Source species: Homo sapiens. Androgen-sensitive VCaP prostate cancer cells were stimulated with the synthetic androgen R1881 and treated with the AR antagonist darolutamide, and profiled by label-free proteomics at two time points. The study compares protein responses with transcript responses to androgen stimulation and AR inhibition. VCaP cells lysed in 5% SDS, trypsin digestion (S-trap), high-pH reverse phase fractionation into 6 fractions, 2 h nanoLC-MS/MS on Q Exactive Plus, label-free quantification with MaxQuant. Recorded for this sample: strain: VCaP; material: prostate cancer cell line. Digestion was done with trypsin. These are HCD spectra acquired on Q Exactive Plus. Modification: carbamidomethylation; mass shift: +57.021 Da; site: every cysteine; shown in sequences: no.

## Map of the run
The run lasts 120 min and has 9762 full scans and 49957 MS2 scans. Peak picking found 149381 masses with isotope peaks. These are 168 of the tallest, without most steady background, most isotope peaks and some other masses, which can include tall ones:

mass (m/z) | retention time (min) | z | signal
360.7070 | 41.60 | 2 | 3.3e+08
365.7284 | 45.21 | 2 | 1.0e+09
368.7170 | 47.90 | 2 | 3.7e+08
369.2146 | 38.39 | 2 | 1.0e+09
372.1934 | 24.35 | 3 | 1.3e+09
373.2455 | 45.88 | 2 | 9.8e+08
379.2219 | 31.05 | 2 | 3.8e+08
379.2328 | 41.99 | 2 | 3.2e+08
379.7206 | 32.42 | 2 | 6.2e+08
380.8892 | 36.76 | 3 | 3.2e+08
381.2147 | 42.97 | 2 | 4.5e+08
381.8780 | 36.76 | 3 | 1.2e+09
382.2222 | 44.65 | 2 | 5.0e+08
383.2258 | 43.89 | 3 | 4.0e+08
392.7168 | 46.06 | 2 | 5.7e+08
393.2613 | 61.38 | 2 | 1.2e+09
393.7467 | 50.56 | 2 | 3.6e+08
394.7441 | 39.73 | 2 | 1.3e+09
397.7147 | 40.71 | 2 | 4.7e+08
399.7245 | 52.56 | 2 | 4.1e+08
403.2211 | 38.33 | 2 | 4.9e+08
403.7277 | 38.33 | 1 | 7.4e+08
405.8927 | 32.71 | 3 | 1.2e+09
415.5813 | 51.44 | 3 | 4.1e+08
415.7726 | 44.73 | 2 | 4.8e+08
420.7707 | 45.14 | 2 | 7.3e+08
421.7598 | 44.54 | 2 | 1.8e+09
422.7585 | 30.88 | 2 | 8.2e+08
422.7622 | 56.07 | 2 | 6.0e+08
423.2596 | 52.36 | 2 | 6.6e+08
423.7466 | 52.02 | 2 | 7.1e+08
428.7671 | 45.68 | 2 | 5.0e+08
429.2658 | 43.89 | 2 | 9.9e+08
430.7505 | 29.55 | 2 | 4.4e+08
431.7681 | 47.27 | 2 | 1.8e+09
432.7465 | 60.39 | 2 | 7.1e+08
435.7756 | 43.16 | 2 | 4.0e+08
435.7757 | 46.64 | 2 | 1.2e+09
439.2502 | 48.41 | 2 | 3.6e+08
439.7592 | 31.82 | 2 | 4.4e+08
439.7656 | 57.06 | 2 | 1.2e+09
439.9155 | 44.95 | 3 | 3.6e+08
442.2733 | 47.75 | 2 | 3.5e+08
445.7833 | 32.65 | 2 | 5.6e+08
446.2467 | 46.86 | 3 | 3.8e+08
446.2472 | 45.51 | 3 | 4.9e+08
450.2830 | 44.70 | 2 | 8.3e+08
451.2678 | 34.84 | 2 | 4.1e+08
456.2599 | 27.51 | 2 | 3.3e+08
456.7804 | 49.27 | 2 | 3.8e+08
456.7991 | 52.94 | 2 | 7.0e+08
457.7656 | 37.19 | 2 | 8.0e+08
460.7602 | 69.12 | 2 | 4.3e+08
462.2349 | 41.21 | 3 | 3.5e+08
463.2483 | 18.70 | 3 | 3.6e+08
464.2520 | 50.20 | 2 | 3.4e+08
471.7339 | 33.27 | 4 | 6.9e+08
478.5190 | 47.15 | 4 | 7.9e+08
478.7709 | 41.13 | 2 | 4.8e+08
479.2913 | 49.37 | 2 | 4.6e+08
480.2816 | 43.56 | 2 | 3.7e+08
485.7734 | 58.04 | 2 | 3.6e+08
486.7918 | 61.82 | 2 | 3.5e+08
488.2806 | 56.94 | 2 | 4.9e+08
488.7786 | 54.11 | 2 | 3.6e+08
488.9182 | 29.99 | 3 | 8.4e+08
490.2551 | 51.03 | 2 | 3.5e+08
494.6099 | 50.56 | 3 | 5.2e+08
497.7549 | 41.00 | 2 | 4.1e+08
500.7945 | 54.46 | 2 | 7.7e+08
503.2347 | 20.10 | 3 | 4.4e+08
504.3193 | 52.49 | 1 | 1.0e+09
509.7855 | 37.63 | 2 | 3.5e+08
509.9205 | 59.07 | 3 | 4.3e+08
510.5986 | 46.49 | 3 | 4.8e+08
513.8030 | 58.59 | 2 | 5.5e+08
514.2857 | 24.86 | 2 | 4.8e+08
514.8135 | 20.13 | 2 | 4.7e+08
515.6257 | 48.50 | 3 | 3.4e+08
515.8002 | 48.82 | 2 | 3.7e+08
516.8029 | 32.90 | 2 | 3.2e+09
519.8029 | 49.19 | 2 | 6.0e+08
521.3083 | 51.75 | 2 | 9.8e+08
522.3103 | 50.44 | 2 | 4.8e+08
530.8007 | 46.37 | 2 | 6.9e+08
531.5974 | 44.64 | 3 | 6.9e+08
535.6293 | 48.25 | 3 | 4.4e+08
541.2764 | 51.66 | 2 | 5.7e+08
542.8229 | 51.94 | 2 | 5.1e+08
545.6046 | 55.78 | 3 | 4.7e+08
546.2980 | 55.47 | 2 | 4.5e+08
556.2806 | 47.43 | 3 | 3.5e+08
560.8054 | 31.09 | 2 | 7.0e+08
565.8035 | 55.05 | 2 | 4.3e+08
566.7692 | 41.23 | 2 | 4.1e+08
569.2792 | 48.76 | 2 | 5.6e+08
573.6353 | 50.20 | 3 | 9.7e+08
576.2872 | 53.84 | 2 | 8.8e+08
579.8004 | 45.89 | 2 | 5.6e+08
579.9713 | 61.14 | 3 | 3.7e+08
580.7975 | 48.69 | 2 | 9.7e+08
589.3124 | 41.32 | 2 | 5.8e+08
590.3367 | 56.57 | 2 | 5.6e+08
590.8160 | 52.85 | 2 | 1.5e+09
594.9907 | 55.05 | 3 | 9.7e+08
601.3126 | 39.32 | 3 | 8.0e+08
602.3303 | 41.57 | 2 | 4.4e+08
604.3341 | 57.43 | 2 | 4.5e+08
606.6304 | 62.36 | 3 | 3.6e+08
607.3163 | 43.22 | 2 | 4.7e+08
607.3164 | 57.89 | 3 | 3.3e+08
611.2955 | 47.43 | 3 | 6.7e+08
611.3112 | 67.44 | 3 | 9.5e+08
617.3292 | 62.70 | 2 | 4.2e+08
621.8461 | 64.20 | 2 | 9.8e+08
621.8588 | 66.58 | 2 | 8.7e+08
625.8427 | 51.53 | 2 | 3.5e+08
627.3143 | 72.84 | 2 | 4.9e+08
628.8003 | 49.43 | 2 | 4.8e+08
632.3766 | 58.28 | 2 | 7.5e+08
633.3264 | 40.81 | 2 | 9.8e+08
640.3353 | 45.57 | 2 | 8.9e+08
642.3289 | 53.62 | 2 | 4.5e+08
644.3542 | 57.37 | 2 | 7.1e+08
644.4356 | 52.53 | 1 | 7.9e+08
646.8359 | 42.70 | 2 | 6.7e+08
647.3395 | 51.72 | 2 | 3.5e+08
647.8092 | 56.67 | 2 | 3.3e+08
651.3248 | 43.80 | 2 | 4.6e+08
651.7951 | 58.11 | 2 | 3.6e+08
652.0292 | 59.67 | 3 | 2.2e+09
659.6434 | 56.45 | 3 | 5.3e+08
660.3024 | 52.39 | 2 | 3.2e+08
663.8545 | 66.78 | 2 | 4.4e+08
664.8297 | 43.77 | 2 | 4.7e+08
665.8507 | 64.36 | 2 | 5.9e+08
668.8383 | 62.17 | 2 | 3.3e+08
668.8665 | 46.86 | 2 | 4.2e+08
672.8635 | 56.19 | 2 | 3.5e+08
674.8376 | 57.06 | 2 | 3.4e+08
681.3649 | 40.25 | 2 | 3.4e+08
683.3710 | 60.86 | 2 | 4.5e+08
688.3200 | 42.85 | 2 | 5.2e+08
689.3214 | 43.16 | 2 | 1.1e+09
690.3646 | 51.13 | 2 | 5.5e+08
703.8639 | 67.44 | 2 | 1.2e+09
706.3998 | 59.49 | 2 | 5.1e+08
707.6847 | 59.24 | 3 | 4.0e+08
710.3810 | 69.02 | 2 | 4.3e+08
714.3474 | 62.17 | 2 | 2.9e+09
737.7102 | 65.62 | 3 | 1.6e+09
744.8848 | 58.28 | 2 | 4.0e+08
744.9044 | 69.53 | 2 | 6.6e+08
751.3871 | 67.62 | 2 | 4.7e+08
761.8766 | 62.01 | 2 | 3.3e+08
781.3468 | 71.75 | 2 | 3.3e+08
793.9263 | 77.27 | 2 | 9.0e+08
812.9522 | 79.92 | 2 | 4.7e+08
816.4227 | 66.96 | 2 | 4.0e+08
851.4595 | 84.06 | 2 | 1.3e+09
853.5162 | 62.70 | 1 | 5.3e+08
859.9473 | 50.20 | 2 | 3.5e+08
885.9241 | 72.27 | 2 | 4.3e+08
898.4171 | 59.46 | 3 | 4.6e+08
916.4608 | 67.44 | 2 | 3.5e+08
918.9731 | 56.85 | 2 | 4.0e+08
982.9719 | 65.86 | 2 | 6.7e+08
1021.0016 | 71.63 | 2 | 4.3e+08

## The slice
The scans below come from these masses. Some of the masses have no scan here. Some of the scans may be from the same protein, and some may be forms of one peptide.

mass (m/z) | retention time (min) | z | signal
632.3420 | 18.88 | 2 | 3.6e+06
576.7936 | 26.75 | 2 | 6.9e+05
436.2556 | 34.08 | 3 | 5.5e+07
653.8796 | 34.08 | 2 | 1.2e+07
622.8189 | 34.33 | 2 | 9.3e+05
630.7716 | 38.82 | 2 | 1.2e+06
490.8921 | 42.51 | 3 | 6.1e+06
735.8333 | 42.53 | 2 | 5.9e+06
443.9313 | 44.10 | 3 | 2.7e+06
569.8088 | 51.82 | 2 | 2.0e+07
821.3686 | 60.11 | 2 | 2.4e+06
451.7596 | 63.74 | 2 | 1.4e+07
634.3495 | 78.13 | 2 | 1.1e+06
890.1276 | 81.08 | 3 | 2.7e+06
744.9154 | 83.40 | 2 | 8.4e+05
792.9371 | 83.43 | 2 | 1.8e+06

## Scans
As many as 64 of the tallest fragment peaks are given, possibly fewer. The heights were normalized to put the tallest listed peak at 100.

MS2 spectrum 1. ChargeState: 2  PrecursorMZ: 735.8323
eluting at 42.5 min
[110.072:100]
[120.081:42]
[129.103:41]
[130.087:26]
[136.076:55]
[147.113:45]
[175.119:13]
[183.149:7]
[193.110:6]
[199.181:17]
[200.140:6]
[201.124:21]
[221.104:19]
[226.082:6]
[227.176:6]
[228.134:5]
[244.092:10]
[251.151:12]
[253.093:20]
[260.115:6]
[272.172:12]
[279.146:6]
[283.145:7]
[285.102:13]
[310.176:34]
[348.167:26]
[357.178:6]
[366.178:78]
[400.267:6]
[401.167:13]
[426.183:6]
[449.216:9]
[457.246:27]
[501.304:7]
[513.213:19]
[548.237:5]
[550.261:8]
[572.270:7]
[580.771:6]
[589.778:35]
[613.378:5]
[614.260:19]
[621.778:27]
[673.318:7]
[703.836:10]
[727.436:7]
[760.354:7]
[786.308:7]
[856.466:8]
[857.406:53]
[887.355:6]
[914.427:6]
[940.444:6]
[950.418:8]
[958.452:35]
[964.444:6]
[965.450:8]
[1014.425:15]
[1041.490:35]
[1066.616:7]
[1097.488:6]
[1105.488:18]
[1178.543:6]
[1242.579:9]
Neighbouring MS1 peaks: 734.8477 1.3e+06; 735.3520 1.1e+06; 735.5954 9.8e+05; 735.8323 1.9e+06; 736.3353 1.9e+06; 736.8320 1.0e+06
Suggested sequence: DIHM[Oxidation]TPSTDFYK
Probability: 99%
Matched peaks: 147.113 is y1+, 310.176 is y2+, 457.246 is y3+, 572.270 is y4+, 673.318 is y5+, 760.354 is y6+, 857.406 is y7+, 958.452 is y8+, 1105.488 is y9+, 621.778 is y10++, 366.178 is b3+, 513.213 is b4+, 614.260 is b5+, 1014.425 is b9+, 129.103 is y1-H2O+, 130.087 is y1-NH3+, 940.444 is y8-H2O+, 1041.490 is y9-CH4SO+, 1178.543 is y10-CH4SO+, 589.778 is y10-CH4SO++, 348.167 is b3-H2O+, 449.216 is b4-CH4SO+, 550.261 is b5-CH4SO+, 950.418 is b9-CH4SO+, 1097.488 is b10-CH4SO+, 201.124 is a2+, 703.836 is p-CH4SO++, 251.151 is int(IH), 285.102 is int(HM[Oxidation]), 401.167 is int(PSTD), 548.237 is int(PSTDF), 110.072 is imm. H, 120.081 is imm. F, 136.076 is imm. Y

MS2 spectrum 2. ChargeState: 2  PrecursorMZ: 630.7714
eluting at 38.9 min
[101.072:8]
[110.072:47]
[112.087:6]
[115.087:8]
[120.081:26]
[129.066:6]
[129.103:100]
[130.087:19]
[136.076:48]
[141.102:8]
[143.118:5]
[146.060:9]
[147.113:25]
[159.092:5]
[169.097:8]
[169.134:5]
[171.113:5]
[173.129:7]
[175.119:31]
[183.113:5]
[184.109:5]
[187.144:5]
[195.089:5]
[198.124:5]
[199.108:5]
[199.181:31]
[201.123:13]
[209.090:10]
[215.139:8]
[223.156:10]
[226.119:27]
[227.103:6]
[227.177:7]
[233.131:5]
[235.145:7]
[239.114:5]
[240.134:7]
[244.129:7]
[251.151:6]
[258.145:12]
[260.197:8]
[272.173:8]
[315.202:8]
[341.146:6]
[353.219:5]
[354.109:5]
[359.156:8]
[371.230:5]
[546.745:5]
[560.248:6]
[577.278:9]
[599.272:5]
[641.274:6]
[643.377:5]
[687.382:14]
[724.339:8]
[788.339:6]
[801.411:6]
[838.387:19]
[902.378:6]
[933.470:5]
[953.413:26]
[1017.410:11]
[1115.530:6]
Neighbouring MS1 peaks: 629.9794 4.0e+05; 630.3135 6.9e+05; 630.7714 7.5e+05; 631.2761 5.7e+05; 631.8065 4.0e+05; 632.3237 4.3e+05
Suggested sequence: DKDNFW[Dioxidation]M[Oxidation]TR
Probability: 85%
Matched peaks: 175.119 is y1+, 641.274 is y4+, 788.339 is y5+, 902.378 is y6+, 1017.410 is y7+, 244.129 is b2+, 359.156 is b3+, 724.339 is y5-CH4SO+, 838.387 is y6-CH4SO+, 953.413 is y7-CH4SO+, 226.119 is b2-H2O+, 227.103 is b2-NH3+, 341.146 is b3-H2O+, 112.087 is imm. R-NH3, 120.081 is imm. F, 159.092 is imm. W

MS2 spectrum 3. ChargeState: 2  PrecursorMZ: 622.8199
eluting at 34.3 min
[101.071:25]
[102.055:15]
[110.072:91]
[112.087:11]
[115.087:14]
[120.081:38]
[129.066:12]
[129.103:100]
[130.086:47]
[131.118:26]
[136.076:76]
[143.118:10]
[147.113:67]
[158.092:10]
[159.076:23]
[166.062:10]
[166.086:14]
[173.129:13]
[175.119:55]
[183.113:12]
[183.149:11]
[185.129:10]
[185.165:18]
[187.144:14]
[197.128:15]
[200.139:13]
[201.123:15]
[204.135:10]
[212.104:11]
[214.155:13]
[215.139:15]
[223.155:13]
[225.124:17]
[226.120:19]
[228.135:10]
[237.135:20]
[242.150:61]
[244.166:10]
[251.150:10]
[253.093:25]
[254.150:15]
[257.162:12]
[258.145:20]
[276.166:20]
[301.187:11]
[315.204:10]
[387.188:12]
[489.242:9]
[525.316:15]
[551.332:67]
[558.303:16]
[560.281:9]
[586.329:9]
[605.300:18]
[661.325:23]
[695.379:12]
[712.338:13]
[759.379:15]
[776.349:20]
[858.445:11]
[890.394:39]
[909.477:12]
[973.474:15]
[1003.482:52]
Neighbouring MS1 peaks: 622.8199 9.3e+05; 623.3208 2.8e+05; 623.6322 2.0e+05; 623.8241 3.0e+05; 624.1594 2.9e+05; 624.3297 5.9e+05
Suggested sequence: GTLDVM[Oxidation]SHIQK
Probability: 99%
Matched peaks: 147.113 is y1+, 525.316 is y4+, 759.379 is y6+, 858.445 is y7+, 973.474 is y8+, 159.076 is b2+, 387.188 is b4+, 129.103 is y1-H2O+, 130.086 is y1-NH3+, 257.162 is y2-H2O+, 258.145 is y2-NH3+, 695.379 is y6-CH4SO+, 909.477 is y8-CH4SO+, 254.150 is b3-H2O+, 244.166 is a3+, 101.071 is imm. Q, 110.072 is imm. H

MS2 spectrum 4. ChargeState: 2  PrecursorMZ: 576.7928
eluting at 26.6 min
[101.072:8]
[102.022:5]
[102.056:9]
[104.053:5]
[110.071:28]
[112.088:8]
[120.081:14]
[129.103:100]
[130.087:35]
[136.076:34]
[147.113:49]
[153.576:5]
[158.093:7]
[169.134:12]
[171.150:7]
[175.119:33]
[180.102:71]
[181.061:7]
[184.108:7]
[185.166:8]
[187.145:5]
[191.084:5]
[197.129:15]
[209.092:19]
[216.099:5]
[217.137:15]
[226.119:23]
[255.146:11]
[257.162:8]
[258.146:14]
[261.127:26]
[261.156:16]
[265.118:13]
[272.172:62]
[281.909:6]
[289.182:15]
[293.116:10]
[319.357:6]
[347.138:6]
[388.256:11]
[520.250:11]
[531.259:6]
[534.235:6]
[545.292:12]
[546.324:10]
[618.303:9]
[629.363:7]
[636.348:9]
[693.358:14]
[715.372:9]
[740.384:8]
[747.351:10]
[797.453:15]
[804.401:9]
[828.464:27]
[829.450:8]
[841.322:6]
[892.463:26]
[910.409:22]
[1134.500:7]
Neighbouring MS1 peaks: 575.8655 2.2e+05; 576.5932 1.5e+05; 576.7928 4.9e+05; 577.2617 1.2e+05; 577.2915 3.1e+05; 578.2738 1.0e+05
Suggested sequence: IM[Oxidation]AQM[Oxidation]SALQK
Probability: 99%
Matched peaks: 147.113 is y1+, 388.256 is y3+, 546.324 is y5+, 693.358 is y6+, 892.463 is y8+, 520.250 is y9++, 261.127 is b2+, 129.103 is y1-H2O+, 130.087 is y1-NH3+, 257.162 is y2-H2O+, 258.146 is y2-NH3+, 629.363 is y6-CH4SO+, 804.401 is y7-NH3+, 828.464 is y8-CH4SO+, 197.129 is b2-CH4SO+, 347.138 is int(M[Oxidation]AQ), 101.072 is imm. Q, 104.053 is imm. M

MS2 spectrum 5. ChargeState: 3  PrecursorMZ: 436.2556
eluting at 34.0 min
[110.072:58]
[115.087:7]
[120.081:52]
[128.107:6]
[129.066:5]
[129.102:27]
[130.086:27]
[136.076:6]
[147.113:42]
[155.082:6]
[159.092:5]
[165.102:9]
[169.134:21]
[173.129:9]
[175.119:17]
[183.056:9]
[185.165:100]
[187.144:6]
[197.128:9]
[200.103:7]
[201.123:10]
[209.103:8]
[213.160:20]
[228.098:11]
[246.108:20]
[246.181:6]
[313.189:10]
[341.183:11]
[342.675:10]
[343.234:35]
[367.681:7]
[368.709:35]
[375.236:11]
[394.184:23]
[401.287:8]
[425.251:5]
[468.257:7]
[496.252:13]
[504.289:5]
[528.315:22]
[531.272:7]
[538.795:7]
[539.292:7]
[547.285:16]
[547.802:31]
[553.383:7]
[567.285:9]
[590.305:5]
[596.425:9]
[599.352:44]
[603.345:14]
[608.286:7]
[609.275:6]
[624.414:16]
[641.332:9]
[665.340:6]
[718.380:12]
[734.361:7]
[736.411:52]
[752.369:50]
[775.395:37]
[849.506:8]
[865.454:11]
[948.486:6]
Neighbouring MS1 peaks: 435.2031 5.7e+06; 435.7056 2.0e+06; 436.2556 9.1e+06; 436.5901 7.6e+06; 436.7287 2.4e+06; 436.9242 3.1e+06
Suggested sequence: VLSGTIHAGQPVK
Probability: 99%
Matched peaks: 147.113 is y1+, 246.181 is y2+, 343.234 is y3+, 528.315 is y5+, 599.352 is y6+, 736.411 is y7+, 368.709 is y7++, 425.251 is y8++, 504.289 is y10++, 547.802 is y11++, 213.160 is b2+, 129.102 is y1-H2O+, 130.086 is y1-NH3+, 538.795 is y11-H2O++, 539.292 is y11-NH3++, 185.165 is a2+, 129.066 is int(AG), 169.134 is int(PV-CO), 173.129 is int(LS-CO), 197.128 is int(PV), 201.123 is int(LS), 209.103 is int(HA), 228.098 is int(SGT-H2O), 246.108 is int(SGT), 394.184 is int(HAGQ), 110.072 is imm. H

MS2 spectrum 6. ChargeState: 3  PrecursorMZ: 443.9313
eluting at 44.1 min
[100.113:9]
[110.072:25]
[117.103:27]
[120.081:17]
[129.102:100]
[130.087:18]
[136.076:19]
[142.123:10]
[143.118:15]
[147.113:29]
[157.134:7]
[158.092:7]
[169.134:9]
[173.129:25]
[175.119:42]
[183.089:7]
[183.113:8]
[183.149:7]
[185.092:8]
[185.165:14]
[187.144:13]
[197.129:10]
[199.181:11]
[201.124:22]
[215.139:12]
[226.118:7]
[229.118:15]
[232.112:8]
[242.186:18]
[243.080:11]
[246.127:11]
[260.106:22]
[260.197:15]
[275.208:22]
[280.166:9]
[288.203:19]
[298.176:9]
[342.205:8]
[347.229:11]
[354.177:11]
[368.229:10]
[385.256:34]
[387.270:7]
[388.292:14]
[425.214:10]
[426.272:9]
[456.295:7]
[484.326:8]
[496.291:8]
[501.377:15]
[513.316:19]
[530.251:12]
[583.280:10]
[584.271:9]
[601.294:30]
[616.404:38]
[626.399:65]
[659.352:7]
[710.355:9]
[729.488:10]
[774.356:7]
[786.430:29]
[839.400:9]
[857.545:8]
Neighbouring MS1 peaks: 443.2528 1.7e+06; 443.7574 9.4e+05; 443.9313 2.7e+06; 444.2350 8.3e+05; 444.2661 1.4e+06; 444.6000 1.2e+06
Suggested sequence: KNTEGALDLLKK
Probability: 99%
Matched peaks: 147.113 is y1+, 275.208 is y2+, 388.292 is y3+, 501.377 is y4+, 616.404 is y5+, 729.488 is y6+, 857.545 is y8+, 601.294 is b6+, 129.102 is y1-H2O+, 130.087 is y1-NH3+, 226.118 is b2-NH3+, 583.280 is b6-H2O+, 584.271 is b6-NH3+, 342.205 is int(LDL)

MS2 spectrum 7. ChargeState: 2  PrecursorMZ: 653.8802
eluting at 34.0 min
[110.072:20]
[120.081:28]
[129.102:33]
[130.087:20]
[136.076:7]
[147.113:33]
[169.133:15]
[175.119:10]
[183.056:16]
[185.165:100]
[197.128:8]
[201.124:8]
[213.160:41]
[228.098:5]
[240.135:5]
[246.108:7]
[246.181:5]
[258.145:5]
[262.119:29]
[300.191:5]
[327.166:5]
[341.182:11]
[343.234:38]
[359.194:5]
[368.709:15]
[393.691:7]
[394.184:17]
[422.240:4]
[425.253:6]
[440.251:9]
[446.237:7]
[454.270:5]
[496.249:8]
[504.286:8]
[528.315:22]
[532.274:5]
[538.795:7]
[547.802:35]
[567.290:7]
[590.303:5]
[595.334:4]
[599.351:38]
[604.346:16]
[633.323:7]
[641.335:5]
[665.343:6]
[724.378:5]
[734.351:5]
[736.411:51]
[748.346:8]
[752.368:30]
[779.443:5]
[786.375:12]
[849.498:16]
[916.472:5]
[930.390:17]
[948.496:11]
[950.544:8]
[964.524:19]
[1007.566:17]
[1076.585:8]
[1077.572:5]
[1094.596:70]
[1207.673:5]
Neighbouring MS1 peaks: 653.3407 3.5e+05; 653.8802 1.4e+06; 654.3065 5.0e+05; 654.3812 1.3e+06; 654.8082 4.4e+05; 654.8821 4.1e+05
Same neutral mass as scan 5, in a different charge state and at about the same time. Shared peaks include scan 5's y3+, y5+, y6+, y7+, y7++, y8++, y10++ and y11++.
Suggested sequence: VLSGTIHAGQPVK
Probability: 99%
Matched peaks: 147.113 is y1+, 246.181 is y2+, 343.234 is y3+, 528.315 is y5+, 599.351 is y6+, 736.411 is y7+, 368.709 is y7++, 849.498 is y8+, 425.253 is y8++, 950.544 is y9+, 1007.566 is y10+, 504.286 is y10++, 1094.596 is y11+, 547.802 is y11++, 1207.673 is y12+, 604.346 is y12++, 213.160 is b2+, 300.191 is b3+, 779.443 is b8+, 964.524 is b10+, 129.102 is y1-H2O+, 130.087 is y1-NH3+, 454.270 is y4-NH3+, 1076.585 is y11-H2O+, 1077.572 is y11-NH3+, 538.795 is y11-H2O++, 595.334 is y12-H2O++, 440.251 is b5-H2O+, 185.165 is a2+, 169.133 is int(PV-CO), 197.128 is int(PV), 201.124 is int(LS), 228.098 is int(SGT-H2O), 240.135 is int(LSG-H2O), 246.108 is int(SGT), 258.145 is int(LSG), 359.194 is int(LSGT), 394.184 is int(HAGQ), 110.072 is imm. H

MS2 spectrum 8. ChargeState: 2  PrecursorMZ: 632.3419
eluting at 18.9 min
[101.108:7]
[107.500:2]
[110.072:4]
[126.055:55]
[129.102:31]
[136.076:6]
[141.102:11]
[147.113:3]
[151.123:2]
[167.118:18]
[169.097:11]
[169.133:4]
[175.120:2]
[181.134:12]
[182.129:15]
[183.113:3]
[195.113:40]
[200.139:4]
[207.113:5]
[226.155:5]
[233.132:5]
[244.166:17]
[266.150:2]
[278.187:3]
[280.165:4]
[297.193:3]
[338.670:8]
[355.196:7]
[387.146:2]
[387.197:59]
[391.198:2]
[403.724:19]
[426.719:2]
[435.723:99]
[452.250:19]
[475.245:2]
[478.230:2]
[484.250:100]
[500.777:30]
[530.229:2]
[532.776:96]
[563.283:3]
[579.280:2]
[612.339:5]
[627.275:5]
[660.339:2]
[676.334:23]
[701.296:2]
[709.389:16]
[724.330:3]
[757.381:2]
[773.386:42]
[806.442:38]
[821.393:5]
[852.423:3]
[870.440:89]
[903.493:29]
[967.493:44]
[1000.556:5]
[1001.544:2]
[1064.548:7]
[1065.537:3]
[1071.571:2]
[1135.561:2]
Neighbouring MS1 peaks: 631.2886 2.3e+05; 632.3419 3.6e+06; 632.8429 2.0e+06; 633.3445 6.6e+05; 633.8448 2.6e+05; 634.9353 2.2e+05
Suggested sequence: KAPPPPPTSM[Oxidation]PK
Probability: 99%
Matched peaks: 147.113 is y1+, 244.166 is y2+, 391.198 is y3+, 478.230 is y4+, 579.280 is y5+, 676.334 is y6+, 338.670 is y6++, 773.386 is y7+, 387.197 is y7++, 870.440 is y8+, 435.723 is y8++, 967.493 is y9+, 484.250 is y9++, 1064.548 is y10+, 532.776 is y10++, 200.139 is b2+, 297.193 is b3+, 129.102 is y1-H2O+, 226.155 is y2-H2O+, 612.339 is y6-CH4SO+, 709.389 is y7-CH4SO+, 355.196 is y7-CH4SO++, 806.442 is y8-CH4SO+, 852.423 is y8-H2O+, 403.724 is y8-CH4SO++, 426.719 is y8-H2O++, 903.493 is y9-CH4SO+, 452.250 is y9-CH4SO++, 475.245 is y9-H2O++, 500.777 is y10-CH4SO++, 182.129 is b2-H2O+, 183.113 is b2-NH3+, 280.165 is b3-NH3+, 101.108 is a1+, 141.102 is int(AP-CO), 167.118 is int(PP-CO), 169.097 is int(AP), 195.113 is int(PP), 266.150 is int(APP), 530.229 is int(PPTSM[Oxidation])

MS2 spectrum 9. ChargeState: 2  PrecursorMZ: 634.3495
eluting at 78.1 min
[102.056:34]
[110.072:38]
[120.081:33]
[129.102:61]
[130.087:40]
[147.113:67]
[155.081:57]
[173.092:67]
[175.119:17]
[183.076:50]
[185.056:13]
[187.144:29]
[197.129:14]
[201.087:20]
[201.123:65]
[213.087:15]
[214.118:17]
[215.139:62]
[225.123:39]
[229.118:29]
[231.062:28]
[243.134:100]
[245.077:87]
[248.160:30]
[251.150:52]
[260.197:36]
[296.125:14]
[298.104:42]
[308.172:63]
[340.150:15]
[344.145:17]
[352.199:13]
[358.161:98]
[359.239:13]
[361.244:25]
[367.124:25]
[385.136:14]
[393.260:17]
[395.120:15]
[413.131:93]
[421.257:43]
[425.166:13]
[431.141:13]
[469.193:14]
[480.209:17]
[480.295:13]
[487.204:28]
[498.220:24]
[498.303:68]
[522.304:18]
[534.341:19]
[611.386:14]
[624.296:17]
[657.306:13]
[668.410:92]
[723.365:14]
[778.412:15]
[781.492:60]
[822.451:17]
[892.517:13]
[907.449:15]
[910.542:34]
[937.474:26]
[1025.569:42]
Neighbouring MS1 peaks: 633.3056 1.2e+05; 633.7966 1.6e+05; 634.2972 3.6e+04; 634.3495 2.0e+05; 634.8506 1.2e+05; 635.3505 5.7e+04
Suggested sequence: [Formyl]-TLDELGIHLTK
Probability: 75%
Alternatives: T[Formyl]LDELGIHLTK (confidence 10%)
The peaks do not settle the modification site.
Matched peaks for the first candidate: 147.113 is y1+, 248.160 is y2+, 361.244 is y3+, 498.303 is y4+, 611.386 is y5+, 668.410 is y6+, 781.492 is y7+, 910.542 is y8+, 1025.569 is y9+, 243.134 is b2+, 358.161 is b3+, 487.204 is b4+, 657.306 is b6+, 907.449 is b8+, 129.102 is y1-H2O+, 130.087 is y1-NH3+, 480.295 is y4-H2O+, 892.517 is y8-H2O+, 225.123 is b2-H2O+, 340.150 is b3-H2O+, 469.193 is b4-H2O+, 102.056 is a1+, 215.139 is a2+, 201.123 is int(LD-CO), 229.118 is int(LD), 245.077 is int(DE), 251.150 is int(IH), 308.172 is int(GIH), 352.199 is int(HLT), 421.257 is int(LGIH), 110.072 is imm. H

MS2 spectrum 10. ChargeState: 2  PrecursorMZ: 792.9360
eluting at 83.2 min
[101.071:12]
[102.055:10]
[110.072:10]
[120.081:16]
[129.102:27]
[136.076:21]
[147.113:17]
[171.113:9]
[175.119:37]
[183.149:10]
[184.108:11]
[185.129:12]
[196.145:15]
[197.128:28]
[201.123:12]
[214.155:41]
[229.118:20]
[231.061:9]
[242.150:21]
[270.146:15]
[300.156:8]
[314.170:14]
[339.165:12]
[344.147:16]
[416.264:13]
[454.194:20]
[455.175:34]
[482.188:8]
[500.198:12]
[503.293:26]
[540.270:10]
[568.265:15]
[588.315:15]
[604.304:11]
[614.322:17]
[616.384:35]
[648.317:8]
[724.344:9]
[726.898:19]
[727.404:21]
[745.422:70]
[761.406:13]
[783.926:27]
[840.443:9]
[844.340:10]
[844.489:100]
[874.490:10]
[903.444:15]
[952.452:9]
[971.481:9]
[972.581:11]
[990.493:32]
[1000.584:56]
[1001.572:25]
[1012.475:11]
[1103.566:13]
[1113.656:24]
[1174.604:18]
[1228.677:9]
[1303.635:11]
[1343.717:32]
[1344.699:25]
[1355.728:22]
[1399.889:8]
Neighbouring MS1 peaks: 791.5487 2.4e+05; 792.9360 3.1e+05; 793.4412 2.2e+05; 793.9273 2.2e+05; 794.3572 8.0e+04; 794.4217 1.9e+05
Suggested sequence: QLDDLK[Formyl]VELSQLR
Probability: 90%
Matched peaks: 175.119 is y1+, 416.264 is y3+, 503.293 is y4+, 616.384 is y5+, 745.422 is y6+, 844.489 is y7+, 1000.584 is y8+, 1113.656 is y9+, 1228.677 is y10+, 1343.717 is y11+, 242.150 is b2+, 840.443 is b7+, 727.404 is y6-H2O+, 339.165 is b3-H2O+, 454.194 is b4-H2O+, 455.175 is b4-NH3+, 568.265 is b5-NH3+, 724.344 is b6-NH3+, 952.452 is b8-NH3+, 101.071 is a1+, 214.155 is a2+, 783.926 is p-H2O++, 201.123 is int(LS), 229.118 is int(LD), 231.061 is int(DD), 344.147 is int(LDD), 102.055 is imm. E

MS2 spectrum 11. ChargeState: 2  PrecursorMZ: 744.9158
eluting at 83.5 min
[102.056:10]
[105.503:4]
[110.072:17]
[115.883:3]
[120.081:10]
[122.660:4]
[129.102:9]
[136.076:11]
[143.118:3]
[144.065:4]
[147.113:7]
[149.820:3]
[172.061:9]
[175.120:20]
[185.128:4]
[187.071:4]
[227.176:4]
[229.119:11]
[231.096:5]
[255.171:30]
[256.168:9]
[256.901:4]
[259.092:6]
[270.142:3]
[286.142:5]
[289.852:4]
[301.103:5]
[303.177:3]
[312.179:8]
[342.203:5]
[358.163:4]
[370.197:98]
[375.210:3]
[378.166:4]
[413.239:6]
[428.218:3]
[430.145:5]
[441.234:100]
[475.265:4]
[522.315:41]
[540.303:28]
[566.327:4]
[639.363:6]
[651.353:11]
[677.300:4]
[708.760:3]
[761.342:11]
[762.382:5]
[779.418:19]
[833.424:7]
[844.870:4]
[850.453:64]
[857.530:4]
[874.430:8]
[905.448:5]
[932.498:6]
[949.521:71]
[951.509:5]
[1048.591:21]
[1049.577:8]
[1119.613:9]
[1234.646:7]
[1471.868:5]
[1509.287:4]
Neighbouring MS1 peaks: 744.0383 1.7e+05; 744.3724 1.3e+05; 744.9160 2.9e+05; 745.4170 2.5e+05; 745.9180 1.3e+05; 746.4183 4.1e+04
Suggested sequence: [Formyl]-ILDAVVAQEPLHR
Probability: 90%
Matched peaks: 175.120 is y1+, 312.179 is y2+, 522.315 is y4+, 651.353 is y5+, 779.418 is y6+, 850.453 is y7+, 949.521 is y8+, 475.265 is y8++, 1048.591 is y9+, 1234.646 is y11+, 255.171 is b2+, 370.197 is b3+, 441.234 is b4+, 540.303 is b5+, 762.382 is y6-NH3+, 833.424 is y7-NH3+, 932.498 is y8-NH3+, 227.176 is a2+, 342.203 is a3+, 413.239 is a4+, 187.071 is int(DA), 229.119 is int(LD), 286.142 is int(DAV), 102.056 is imm. E, 110.072 is imm. H

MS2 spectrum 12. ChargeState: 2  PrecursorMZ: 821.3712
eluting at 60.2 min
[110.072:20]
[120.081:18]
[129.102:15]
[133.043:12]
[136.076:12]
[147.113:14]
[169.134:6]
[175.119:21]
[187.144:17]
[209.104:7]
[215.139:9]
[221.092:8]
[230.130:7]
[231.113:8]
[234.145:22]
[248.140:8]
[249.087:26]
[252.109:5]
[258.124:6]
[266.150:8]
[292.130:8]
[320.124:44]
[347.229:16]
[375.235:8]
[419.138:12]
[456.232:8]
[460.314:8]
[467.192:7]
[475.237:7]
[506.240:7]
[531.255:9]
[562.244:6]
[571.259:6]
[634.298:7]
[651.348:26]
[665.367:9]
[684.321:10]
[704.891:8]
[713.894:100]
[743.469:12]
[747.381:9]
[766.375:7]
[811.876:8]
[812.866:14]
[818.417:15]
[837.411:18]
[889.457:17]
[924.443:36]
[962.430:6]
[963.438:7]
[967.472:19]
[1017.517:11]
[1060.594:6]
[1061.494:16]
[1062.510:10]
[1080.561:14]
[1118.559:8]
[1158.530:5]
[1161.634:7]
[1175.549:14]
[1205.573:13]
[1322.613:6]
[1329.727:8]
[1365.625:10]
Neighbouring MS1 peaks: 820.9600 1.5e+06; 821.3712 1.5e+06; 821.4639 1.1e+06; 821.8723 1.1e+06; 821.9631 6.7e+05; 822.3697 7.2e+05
Suggested sequence: [Formyl]-GYAFNHSADFETVR
Probability: 90%
Matched peaks: 175.119 is y1+, 375.235 is y3+, 651.348 is y5+, 766.375 is y6+, 837.411 is y7+, 924.443 is y8+, 1061.494 is y9+, 531.255 is y9++, 1175.549 is y10+, 1322.613 is y11+, 249.087 is b2+, 320.124 is b3+, 467.192 is b4+, 221.092 is a2+, 292.130 is a3+, 110.072 is imm. H, 120.081 is imm. F, 136.076 is imm. Y

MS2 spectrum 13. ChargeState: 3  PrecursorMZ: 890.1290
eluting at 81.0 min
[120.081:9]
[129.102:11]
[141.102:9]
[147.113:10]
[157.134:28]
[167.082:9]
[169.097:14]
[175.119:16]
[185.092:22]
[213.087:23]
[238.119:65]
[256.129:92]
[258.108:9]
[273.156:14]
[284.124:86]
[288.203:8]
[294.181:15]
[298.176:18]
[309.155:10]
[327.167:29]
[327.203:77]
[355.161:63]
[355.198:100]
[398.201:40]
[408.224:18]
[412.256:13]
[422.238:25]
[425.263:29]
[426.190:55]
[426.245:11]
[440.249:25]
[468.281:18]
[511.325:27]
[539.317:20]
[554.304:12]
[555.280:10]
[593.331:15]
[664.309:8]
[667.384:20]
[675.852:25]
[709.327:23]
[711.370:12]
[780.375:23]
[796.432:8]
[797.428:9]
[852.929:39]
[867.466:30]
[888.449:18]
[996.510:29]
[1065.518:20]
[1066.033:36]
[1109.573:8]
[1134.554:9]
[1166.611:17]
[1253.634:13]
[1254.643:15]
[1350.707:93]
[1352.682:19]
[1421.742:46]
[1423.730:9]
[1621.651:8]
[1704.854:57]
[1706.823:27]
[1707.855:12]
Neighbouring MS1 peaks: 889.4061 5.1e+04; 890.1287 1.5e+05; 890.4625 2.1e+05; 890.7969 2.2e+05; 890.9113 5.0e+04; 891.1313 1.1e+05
Suggested sequence: ALPSAVPDAAAPADAPSGLEAELEHLR
Probability: 99%
Matched peaks: 175.119 is y1+, 288.203 is y2+, 425.263 is y3+, 554.304 is y4+, 667.384 is y5+, 796.432 is y6+, 867.466 is y7+, 996.510 is y8+, 1166.611 is y10+, 1253.634 is y11+, 1350.707 is y12+, 675.852 is y12++, 1421.742 is y13+, 711.370 is y13++, 1704.854 is y16+, 852.929 is y16++, 888.449 is y17++, 1065.518 is y21++, 440.249 is b5+, 539.317 is b6+, 422.238 is b5-H2O+, 157.134 is a2+, 412.256 is a5+, 511.325 is a6+, 238.119 is int(PSA-H2O), 256.129 is int(PSA), 258.108 is int(DAA), 284.124 is int(PDA), 298.176 is int(LPS), 355.161 is int(PDAA), 355.198 is int(PSAV), 555.280 is int(PSGLEA), 1254.643 is y11+ 13C

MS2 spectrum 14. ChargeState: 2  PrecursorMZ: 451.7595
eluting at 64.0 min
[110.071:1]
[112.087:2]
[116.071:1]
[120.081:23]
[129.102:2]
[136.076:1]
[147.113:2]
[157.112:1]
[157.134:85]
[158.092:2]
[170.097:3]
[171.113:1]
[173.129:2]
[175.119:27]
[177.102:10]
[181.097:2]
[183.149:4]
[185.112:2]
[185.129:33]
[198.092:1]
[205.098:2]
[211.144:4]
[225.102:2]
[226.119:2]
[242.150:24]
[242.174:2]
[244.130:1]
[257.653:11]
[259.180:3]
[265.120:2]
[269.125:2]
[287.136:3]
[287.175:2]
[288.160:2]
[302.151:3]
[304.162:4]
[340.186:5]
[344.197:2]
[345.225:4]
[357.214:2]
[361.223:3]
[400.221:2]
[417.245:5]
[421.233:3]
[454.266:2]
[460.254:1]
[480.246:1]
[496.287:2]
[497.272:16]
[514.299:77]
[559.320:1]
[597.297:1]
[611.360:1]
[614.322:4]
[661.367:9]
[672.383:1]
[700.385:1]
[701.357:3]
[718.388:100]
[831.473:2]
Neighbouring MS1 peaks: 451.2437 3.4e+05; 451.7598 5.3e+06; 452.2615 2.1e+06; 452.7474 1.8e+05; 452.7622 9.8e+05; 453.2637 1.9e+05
Suggested sequence: ALGFPLER
Probability: 99%
Matched peaks: 175.119 is y1+, 304.162 is y2+, 417.245 is y3+, 514.299 is y4+, 257.653 is y4++, 661.367 is y5+, 718.388 is y6+, 831.473 is y7+, 185.129 is b2+, 242.150 is b3+, 158.092 is y1-NH3+, 287.136 is y2-NH3+, 400.221 is y3-NH3+, 496.287 is y4-H2O+, 497.272 is y4-NH3+, 700.385 is y6-H2O+, 701.357 is y6-NH3+, 157.134 is a2+, 171.113 is int(LG), 177.102 is int(GF-CO), 183.149 is int(PL-CO), 205.098 is int(GF), 211.144 is int(PL), 302.151 is int(GFP), 340.186 is int(PLE), 112.087 is imm. R-NH3, 120.081 is imm. F

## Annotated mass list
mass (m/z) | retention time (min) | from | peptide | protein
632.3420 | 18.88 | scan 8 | KAPPPPPTSM[Oxidation]PK | SEC16A
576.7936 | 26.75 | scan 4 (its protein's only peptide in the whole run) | IM[Oxidation]AQM[Oxidation]SALQK | UBR1 (rests on one peptide)
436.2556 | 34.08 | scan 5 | VLSGTIHAGQPVK | EFTUD2
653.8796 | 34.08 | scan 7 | VLSGTIHAGQPVK | EFTUD2
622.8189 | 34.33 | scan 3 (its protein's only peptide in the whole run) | GTLDVM[Oxidation]SHIQK | PIGB (rests on one peptide)
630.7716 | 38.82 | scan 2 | DKDNFW[Dioxidation]M[Oxidation]TR | ACTR2
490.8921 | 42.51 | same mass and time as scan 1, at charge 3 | DIHM[Oxidation]TPSTDFYK | SEC24A
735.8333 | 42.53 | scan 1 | DIHM[Oxidation]TPSTDFYK | SEC24A
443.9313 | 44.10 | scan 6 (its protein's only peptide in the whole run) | KNTEGALDLLKK | TCEA3 (rests on one peptide)
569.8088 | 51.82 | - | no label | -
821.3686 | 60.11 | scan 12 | [Formyl]-GYAFNHSADFETVR | ACTR2
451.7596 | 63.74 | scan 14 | ALGFPLER | CS
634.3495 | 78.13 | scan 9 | [Formyl]-TLDELGIHLTK (site uncertain) | EFTUD2
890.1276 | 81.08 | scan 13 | ALPSAVPDAAAPADAPSGLEAELEHLR | SKI
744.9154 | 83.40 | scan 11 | [Formyl]-ILDAVVAQEPLHR | EFTUD2
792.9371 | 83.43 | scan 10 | QLDDLK[Formyl]VELSQLR | RPL35

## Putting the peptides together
- Scans 2 and 12: 2 peptides of Actin-related protein 2 (ACTR2, P61160). These scans cover residues 201-214 and 367-375 of its 394 residues.
- Scans 5, 7, 9 and 11: 3 peptides of 116 kDa U5 small nuclear ribonucleoprotein component (EFTUD2, Q15029). These scans cover residues 395-405, 496-508 and 791-803 of its 972 residues.